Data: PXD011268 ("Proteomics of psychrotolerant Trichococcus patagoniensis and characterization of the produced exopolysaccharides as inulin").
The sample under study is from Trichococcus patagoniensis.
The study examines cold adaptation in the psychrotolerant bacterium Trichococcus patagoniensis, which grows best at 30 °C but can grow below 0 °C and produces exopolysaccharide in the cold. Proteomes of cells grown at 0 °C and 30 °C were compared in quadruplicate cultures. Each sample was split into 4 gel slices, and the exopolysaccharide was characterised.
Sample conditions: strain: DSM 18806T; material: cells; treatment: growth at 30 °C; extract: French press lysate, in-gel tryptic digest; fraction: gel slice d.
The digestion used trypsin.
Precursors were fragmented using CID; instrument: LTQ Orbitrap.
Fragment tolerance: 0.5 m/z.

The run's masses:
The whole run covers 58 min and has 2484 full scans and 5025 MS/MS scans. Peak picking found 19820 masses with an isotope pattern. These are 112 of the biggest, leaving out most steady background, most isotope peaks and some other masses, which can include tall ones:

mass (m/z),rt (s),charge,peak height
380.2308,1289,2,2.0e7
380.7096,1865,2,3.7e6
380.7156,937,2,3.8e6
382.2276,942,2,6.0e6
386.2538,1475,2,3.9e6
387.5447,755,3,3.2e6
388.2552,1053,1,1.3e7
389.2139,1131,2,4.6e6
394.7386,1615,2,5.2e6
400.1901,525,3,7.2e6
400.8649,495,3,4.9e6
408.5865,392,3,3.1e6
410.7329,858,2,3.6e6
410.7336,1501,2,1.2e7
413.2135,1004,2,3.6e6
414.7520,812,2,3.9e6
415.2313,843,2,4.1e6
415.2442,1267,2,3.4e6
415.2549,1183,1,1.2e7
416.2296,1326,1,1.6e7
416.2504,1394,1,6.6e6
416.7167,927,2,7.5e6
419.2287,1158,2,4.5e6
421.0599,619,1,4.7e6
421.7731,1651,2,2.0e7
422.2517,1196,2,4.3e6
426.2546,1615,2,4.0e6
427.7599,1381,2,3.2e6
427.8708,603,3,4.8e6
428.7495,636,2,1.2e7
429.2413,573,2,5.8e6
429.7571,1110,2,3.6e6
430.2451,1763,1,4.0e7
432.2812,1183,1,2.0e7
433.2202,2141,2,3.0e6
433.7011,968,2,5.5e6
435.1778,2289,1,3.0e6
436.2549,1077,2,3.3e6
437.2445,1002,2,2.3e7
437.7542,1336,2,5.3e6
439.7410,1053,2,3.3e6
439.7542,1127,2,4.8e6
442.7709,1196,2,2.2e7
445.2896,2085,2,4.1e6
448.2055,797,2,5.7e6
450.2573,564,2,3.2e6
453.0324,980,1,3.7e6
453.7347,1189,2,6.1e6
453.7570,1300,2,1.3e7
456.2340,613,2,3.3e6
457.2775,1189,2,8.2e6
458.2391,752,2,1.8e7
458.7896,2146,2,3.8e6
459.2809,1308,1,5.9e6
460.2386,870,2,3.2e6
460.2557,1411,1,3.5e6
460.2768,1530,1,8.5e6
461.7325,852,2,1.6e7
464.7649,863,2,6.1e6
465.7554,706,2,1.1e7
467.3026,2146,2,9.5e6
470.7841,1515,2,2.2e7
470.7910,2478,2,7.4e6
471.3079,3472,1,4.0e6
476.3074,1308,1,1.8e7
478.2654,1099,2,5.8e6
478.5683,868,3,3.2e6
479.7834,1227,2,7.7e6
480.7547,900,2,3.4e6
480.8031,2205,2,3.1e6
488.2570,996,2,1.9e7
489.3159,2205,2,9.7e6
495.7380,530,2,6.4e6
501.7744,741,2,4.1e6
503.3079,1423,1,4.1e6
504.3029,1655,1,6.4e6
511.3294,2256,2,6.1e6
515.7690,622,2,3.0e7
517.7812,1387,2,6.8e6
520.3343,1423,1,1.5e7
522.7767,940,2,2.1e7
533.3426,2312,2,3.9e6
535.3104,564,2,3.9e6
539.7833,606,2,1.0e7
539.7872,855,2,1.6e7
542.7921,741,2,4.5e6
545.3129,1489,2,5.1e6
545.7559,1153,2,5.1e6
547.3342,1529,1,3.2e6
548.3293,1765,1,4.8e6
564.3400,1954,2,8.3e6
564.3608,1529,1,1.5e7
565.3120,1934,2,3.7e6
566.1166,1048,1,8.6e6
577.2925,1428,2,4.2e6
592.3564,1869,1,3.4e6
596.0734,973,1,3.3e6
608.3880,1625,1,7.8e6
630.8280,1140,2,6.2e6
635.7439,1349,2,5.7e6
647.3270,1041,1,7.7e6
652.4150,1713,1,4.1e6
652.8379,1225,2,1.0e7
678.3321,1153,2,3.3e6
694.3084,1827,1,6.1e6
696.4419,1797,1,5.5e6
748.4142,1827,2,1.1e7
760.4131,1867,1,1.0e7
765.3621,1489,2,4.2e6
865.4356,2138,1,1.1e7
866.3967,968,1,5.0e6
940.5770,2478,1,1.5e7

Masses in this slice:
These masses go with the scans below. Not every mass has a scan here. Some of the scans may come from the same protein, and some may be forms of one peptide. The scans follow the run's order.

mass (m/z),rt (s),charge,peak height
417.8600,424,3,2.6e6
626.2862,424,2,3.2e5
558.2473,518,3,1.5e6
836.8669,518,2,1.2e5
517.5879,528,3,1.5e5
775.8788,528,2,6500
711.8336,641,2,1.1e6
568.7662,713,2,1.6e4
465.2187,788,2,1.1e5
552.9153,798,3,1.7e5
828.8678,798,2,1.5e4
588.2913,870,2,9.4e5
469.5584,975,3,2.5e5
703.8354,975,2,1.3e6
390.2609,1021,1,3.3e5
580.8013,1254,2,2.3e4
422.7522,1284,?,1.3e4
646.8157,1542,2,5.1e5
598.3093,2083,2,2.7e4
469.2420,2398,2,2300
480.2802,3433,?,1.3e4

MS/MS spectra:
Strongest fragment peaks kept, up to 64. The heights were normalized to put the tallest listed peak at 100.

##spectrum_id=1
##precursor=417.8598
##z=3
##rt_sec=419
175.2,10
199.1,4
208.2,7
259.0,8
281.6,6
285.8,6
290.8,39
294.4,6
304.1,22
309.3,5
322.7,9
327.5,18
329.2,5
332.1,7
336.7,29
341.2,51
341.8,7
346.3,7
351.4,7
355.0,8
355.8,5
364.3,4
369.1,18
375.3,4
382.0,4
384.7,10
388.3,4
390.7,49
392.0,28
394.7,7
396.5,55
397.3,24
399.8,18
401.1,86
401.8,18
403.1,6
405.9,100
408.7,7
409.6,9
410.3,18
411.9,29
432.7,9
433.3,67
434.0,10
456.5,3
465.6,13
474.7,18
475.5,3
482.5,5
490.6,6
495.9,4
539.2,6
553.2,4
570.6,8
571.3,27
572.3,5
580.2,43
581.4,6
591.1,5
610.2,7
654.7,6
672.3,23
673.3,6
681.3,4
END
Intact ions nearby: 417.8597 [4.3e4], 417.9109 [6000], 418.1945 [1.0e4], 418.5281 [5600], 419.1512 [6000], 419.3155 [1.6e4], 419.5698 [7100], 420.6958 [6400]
Fragment ions: y3+ 433.3; y5++ 341.2; y4+ 580.2; y4++ 290.8; b6++ 336.7; b5+ 571.3; b6+ 672.3; y2+ 304.1; b7++ 410.3; b8++ 474.7; y1+ 175.2; b6+ isotope 673.3; b5+ isotope 572.3; y5+ 681.3
Proposed sequence: LRGEDTM(+15.99)EER [firm, 99%]
Protein: Small ribosomal subunit protein uS7 (rpsG, A0A2T5IPA7)

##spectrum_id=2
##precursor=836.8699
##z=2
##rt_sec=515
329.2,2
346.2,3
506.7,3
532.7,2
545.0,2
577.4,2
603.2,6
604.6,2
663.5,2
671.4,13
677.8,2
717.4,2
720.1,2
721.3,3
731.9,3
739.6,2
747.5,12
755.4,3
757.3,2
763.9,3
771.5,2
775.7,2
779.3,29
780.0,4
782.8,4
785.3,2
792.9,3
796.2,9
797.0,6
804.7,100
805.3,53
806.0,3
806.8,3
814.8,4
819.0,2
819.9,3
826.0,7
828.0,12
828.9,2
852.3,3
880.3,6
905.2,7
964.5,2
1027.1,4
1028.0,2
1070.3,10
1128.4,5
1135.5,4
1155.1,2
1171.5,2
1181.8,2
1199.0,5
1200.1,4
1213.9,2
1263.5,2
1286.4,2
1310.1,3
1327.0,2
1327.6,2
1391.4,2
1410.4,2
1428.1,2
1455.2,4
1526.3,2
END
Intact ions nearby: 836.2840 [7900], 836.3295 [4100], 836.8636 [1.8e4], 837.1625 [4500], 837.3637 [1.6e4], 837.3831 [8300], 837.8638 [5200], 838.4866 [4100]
Fragment ions: y13++ 779.3; y11++ 671.4; parent-H2O++ 828.0; y9+ 1070.3; b7+ 880.3; b5+ 603.2; b9+ 1128.4; b12+ 1455.2; b8+ 1027.1; y3+ 346.2; b8+ isotope 1028.0
Proposed sequence: DTDRDNYM(+15.99)TAQQAK [firm, 99%]
Protein: ATP-dependent Clp protease proteolytic subunit (clpP, A0A2T5IN87)

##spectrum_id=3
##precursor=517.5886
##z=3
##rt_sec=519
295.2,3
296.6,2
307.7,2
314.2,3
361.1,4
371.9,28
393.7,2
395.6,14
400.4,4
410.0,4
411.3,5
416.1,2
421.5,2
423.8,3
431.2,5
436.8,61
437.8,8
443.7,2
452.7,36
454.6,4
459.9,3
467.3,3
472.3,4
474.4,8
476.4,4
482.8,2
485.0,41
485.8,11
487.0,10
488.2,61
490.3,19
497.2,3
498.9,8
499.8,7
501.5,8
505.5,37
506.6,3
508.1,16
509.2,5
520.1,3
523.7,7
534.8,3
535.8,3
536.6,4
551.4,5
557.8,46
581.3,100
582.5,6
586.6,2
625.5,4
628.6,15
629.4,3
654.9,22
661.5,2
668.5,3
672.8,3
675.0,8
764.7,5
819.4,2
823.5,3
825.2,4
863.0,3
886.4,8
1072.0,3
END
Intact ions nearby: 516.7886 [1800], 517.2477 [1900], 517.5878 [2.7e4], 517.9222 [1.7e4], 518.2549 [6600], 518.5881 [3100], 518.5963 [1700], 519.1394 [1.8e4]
Fragment ions: y12++ 581.3; y10++ 488.2; y13+++ 436.8; b4+ 505.5; y9++ 452.7; y13++ 654.9; y8++ 395.6; b10-H2O++ 501.5; b4+ isotope 506.6
Proposed sequence: EIM(+15.99)DAANNSGASVKK [firm, 99%]
Protein: Small ribosomal subunit protein uS7 (rpsG, A0A2T5IPA7)

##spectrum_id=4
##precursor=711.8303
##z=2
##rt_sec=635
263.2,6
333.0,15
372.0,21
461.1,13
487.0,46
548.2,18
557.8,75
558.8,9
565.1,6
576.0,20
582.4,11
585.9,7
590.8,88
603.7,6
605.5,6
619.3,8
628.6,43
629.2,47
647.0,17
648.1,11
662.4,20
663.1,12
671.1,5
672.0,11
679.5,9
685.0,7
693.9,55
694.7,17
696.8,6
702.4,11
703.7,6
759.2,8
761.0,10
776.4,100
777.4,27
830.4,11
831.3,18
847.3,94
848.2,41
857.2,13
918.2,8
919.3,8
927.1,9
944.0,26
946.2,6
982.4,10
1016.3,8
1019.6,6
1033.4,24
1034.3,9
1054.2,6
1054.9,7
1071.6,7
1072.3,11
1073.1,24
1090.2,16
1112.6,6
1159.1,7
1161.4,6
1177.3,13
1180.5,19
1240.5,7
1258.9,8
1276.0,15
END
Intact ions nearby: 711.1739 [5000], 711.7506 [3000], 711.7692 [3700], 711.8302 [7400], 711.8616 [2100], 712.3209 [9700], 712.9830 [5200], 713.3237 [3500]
Fragment ions: y8+ 776.4; y9+ 847.3; y12++ 590.8; b6-H2O+ 629.2; b4-H2O+ 487.0; y9+ isotope 848.2; y8+ isotope 777.4; y11+ 1033.4; b3-H2O+ 372.0; b5+ 576.0; y7+ 662.4; y12+ 1180.5; y6+ 548.2; b6+ 647.0; b11+ 1090.2; y3+ 333.0; b12+ 1177.3; y5+ 461.1; b8-H2O+ 857.2; b11-H2O+ 1072.3; y11+ isotope 1034.3; y8-NH3+ 759.2; y11-NH3+ 1016.3; y10+ 918.2; a6+ 619.3
Proposed sequence: EIM(+15.99)DAANNSGASVK [firm, 99%]
Protein: Small ribosomal subunit protein uS7 (rpsG, A0A2T5IPA7)

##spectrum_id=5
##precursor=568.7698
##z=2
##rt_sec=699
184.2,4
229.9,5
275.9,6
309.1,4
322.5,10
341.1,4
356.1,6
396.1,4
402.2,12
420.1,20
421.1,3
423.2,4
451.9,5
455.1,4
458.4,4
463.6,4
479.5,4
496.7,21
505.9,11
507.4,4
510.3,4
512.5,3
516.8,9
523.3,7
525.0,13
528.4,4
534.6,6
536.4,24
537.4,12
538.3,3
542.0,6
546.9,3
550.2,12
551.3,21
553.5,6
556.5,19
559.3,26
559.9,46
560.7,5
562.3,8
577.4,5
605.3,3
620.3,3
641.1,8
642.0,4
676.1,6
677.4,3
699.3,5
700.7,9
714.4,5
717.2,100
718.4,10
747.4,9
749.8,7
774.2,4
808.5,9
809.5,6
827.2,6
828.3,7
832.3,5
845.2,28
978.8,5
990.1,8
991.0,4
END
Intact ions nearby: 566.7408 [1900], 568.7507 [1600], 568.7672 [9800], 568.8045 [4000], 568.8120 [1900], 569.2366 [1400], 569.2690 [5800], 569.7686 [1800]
Fragment ions: y7+ 717.2; parent-H2O++ 559.9; y8+ 845.2; y9++ 496.7; y4+ or b4+ 420.1; y10++ 525.0; b4-H2O+ or y4-H2O+ 402.2; b10+ 990.1; y8-NH3+ 828.3; y8-H2O+ 827.2; b8+ 832.3; b10+ isotope 991.0; y6+ 620.3
Proposed sequence: SGM(+15.99)QPSLDSAK [firm, 99%]
Protein: Putative ABC transport system permease protein (C8U37_1237, A0A2T5IBM7)

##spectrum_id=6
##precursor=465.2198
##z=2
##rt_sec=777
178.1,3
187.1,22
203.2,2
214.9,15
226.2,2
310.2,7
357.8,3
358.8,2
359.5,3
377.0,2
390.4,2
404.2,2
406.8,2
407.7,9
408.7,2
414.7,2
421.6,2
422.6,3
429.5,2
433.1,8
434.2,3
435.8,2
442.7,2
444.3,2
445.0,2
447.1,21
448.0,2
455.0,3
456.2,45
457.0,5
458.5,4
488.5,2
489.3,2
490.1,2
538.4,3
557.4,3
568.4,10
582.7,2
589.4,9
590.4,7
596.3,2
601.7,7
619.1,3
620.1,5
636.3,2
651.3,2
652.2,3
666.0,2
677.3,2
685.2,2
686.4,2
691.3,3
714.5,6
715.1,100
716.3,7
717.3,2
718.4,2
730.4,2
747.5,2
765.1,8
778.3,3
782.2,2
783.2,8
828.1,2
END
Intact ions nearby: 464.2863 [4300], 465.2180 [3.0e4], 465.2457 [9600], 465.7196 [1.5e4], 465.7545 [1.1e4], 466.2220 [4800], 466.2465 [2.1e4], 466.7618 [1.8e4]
Fragment ions: y5+ 715.1; parent-H2O++ 456.2; a2+ 187.1; b2+ 214.9; y4+ 568.4; b6-H2O+ 765.1; b6+ 783.2; y5+ isotope 716.3; y2+ 310.2; b5+ 620.1
Proposed sequence: TLM(+15.99)EEYK [good, 95%]
Protein: Nucleotide-binding universal stress UspA family protein (C8U37_101166, A0A2T5IR85)

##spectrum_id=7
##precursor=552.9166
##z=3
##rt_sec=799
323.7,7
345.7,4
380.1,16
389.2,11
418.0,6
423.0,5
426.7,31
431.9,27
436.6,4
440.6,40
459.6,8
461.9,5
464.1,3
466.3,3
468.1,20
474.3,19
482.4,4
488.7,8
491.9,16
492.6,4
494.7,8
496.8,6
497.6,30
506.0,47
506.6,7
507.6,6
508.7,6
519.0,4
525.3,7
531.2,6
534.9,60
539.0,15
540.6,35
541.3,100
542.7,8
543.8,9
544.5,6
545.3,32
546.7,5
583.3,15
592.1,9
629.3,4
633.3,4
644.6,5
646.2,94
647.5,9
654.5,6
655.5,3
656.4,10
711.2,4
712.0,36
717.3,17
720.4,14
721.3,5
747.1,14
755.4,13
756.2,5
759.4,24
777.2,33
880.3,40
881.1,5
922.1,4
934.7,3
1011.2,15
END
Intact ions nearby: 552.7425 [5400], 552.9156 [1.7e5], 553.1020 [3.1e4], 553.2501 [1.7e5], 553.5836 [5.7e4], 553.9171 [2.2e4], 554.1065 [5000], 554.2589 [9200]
Fragment ions: y6+ 646.2; b8++ 506.0; b7++ 440.6; b7+ 880.3; y7+ 777.2; y5+ 545.3; b8-NH3++ or b8-H2O++ 497.6; y4+ 474.3; b6+ 717.3; b8+ 1011.2; b10-H2O++ 583.3; b12++ 720.4; y7++ 389.2; b11++ 656.4; b10++ 592.1; b7+ isotope 881.1
Proposed sequence: DTDRDNYMTAQQAK [firm, 99%]
Protein: ATP-dependent Clp protease proteolytic subunit (clpP, A0A2T5IN87)

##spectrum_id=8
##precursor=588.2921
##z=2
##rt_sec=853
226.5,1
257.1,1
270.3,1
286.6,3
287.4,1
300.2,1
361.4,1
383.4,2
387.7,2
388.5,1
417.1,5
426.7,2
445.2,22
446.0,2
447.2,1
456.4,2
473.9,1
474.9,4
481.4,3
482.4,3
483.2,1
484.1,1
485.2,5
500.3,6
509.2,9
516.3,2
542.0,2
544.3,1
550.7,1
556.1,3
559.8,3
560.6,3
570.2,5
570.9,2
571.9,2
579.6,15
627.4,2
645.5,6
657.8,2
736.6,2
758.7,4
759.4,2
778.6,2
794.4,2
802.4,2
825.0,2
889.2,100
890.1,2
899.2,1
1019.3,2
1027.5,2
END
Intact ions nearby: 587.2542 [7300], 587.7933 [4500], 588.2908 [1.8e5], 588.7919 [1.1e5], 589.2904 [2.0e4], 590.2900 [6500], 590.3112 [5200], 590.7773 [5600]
Fragment ions: y7+ 889.2; y7++ 445.2; y8++ 509.2; y3+ 417.1; y4+ 516.3; b7+ 759.4; y7+ isotope 890.1
Proposed sequence: TGQPM(+15.99)EVIER [firm, 99%]
Protein: ATP-dependent Clp protease proteolytic subunit (clpP, A0A2T5IN87)

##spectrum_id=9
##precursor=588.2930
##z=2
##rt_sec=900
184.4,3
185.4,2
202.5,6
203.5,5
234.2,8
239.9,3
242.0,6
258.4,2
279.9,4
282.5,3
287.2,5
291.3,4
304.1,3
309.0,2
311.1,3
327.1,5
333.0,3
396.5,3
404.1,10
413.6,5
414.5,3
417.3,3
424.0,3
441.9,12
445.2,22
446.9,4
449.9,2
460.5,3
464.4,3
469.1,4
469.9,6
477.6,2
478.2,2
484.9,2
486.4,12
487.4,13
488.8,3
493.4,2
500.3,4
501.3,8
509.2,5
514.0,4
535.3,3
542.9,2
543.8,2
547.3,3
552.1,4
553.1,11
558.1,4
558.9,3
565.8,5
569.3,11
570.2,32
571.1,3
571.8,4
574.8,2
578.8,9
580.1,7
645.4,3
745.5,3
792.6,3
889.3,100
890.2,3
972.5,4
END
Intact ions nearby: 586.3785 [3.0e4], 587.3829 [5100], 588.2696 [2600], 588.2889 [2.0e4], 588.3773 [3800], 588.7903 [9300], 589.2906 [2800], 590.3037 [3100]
The same precursor as scan 8. Shared peaks include that scan's y3+, y7+ and y7++.
Fragment ions: y7+ 889.3; y7++ 445.2; y5+ 645.4; y2+ 304.1; y3+ 417.3; y7+ isotope 890.2
Proposed sequence: TGQPM(+15.99)EVIER [firm, 99%]
Protein: ATP-dependent Clp protease proteolytic subunit (clpP, A0A2T5IN87)

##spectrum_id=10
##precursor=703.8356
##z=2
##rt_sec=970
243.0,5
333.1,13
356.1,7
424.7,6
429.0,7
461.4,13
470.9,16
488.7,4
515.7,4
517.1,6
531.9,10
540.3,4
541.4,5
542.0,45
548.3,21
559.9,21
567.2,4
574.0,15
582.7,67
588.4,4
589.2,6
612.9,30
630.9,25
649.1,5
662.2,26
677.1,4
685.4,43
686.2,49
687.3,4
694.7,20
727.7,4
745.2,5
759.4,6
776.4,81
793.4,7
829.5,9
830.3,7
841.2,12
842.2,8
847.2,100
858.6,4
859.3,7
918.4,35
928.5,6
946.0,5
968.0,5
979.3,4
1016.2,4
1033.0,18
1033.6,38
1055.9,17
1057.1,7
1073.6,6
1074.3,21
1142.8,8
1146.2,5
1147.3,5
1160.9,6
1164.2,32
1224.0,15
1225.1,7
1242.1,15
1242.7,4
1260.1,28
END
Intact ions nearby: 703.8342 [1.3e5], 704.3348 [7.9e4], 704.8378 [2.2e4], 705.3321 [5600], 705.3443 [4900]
Relative to scan 4, this peptide measures about 15.99 Da lighter. Recurring here: that scan's y3+, y6+, y7+, y8+, y9+, y10+ and y11+. Moved by the same mass, divided by the ion's charge: that scan's b5+ to 559.9, b11+ to 1074.3, y12+ to 1164.2, y12++ to 582.7.
Fragment ions: y9+ 847.2; y8+ 776.4; y12++ 582.7; b5-H2O+ 542.0; y11+ 1033.6; y10+ 918.4; y12+ 1164.2; y7+ 662.2; y6+ 548.3; b5+ 559.9; b11+ 1074.3; parent-H2O++ 694.7; b4-H2O+ 470.9; y3+ 333.1; b8-H2O+ 841.2; b8+ 859.3; b3-H2O+ 356.1; y11++ 517.1; y8-NH3+ 759.4; b2+ 243.0; b7+ 745.2; y11-NH3+ 1016.2
Proposed sequence: EIMDAANNSGASVK [firm, 99%]
Protein: Small ribosomal subunit protein uS7 (rpsG, A0A2T5IPA7)

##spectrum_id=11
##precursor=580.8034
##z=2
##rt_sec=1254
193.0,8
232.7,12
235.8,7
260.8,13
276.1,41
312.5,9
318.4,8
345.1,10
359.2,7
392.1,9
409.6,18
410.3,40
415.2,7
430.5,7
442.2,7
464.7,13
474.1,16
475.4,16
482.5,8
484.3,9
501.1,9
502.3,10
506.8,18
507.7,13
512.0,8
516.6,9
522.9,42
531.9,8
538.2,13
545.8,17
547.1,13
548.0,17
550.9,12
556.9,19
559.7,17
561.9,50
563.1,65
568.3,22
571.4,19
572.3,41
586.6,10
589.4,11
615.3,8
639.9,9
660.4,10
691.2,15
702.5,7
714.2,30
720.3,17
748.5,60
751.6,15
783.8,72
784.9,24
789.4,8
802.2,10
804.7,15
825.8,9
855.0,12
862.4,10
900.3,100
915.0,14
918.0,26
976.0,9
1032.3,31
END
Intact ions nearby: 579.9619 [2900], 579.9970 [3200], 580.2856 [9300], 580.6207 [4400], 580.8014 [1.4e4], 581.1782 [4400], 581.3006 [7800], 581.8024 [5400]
Fragment ions: y8+ 900.3; y6+ 714.2; b6+ 660.4; y4+ 501.1; y5+ 615.3
Proposed sequence: FIGEVNPEQK [fair, 65%]; else anything else [speculative, 35%]
Protein: RNA 2',3'-cyclic phosphodiesterase (C8U37_106164, A0A2T5IMH5), if the peptide is right

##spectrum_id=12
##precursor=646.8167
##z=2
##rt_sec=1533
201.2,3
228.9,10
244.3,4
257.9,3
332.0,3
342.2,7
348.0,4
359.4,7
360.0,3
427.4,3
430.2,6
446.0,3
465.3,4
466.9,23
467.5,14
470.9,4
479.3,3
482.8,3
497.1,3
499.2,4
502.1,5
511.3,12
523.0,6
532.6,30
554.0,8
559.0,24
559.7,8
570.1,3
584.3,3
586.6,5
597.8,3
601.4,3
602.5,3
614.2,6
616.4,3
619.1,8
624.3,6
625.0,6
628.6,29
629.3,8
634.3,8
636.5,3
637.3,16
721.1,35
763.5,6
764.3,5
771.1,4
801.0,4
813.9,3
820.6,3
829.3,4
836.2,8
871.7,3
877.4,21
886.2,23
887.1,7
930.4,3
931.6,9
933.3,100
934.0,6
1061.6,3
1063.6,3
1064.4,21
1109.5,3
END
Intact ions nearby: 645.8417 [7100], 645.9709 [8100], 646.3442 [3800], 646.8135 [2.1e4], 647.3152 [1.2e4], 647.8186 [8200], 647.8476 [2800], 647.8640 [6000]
Fragment ions: y8+ 933.3; y6+ 721.1; y9++ 532.6; y8++ 466.9; y9+ 1064.4; y4+ 511.3; b2+ 228.9; y7+ 836.2; y5+ 624.3; b7-H2O+ 764.3; y3+ 348.0; a3+ 332.0; b3+ 360.0
Proposed sequence: EVMPDPIYNSK [firm, 99%]
Protein: Small ribosomal subunit protein uS7 (rpsG, A0A2T5IPA7)

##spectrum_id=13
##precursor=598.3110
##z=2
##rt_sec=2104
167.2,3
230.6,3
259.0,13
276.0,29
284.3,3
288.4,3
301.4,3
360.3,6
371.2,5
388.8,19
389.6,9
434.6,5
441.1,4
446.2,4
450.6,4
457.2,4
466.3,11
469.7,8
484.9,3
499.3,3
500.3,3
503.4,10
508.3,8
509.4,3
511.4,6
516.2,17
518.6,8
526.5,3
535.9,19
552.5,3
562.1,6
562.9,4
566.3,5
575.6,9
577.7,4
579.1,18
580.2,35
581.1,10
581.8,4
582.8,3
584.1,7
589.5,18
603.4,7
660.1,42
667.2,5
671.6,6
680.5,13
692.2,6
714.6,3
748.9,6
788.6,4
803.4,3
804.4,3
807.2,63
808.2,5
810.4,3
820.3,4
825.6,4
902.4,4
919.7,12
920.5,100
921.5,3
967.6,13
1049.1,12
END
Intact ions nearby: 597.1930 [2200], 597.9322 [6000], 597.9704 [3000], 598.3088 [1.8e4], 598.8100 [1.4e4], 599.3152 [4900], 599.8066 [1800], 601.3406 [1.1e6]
Fragment ions: y7+ 920.5; y6+ 807.2; b5+ 660.1; b2+ or y2+ 276.0; y4+ 535.9; y3+ or b3+ 388.8; parent-H2O++ 589.5; b2-NH3+ or y2-NH3+ 259.0; b8+ 1049.1; y6+ isotope 808.2; y7+ isotope 921.5
Proposed sequence: M(+15.99)KIRDM(+15.99)LEK [fair, 70%]; else anything else [speculative, 30%]
Protein: Methylenetetrahydrofolate reductase (C8U37_12423, A0A2T5IBA6), if the peptide is right

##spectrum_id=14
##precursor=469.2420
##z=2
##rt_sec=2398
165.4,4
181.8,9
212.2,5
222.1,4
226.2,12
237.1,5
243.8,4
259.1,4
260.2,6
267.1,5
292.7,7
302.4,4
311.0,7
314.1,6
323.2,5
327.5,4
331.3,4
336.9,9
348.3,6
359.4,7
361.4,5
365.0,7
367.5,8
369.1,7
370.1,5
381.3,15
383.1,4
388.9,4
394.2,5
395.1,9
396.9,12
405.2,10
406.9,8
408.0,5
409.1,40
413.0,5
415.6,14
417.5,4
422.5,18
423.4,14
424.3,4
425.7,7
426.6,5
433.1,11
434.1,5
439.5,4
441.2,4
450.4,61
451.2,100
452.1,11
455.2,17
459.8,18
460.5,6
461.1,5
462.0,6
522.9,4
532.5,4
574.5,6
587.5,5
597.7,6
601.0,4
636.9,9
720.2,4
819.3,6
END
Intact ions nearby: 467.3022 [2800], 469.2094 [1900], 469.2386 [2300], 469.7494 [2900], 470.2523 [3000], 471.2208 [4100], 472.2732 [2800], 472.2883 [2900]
Fragment ions: none
Proposed sequence: none found

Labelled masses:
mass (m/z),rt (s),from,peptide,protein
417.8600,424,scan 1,LRGEDTM(+15.99)EER,rpsG
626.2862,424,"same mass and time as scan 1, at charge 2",LRGEDTM(+15.99)EER,rpsG
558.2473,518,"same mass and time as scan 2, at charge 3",DTDRDNYM(+15.99)TAQQAK,clpP
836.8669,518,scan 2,DTDRDNYM(+15.99)TAQQAK,clpP
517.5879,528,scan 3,EIM(+15.99)DAANNSGASVKK,rpsG
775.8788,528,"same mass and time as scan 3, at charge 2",EIM(+15.99)DAANNSGASVKK,rpsG
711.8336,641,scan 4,EIM(+15.99)DAANNSGASVK,rpsG
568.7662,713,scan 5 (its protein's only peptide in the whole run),SGM(+15.99)QPSLDSAK,Putative ABC transport system permease protein (A0A2T5IBM7) (rests on one peptide)
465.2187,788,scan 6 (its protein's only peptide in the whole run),TLM(+15.99)EEYK,Nucleotide-binding universal stress UspA family protein (A0A2T5IR85) (rests on one peptide)
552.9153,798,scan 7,DTDRDNYMTAQQAK,clpP
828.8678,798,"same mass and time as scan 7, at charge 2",DTDRDNYMTAQQAK,clpP
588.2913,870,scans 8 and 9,TGQPM(+15.99)EVIER,clpP
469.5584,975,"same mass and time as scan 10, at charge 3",EIMDAANNSGASVK,rpsG
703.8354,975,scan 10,EIMDAANNSGASVK,rpsG
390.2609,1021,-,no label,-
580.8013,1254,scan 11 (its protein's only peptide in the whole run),FIGEVNPEQK (uncertain),"RNA 2',3'-cyclic phosphodiesterase (A0A2T5IMH5), if the peptide is right (rests on one peptide)"
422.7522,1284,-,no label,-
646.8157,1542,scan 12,EVMPDPIYNSK,rpsG
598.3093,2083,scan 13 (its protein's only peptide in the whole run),M(+15.99)KIRDM(+15.99)LEK (uncertain),"Methylenetetrahydrofolate reductase (A0A2T5IBA6), if the peptide is right (rests on one peptide)"
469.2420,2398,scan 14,no label,-
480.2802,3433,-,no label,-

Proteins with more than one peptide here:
- Scans 1, 3, 4, 10 and 12: 4 peptides of Small ribosomal subunit protein uS7 (rpsG, A0A2T5IPA7). These scans cover residues 11-21, 110-119 and 123-137 of its 156 residues.
- Scans 2, 7, 8 and 9: 2 peptides of ATP-dependent Clp protease proteolytic subunit (clpP, A0A2T5IN87). These scans cover residues 158-181 of its 197 residues.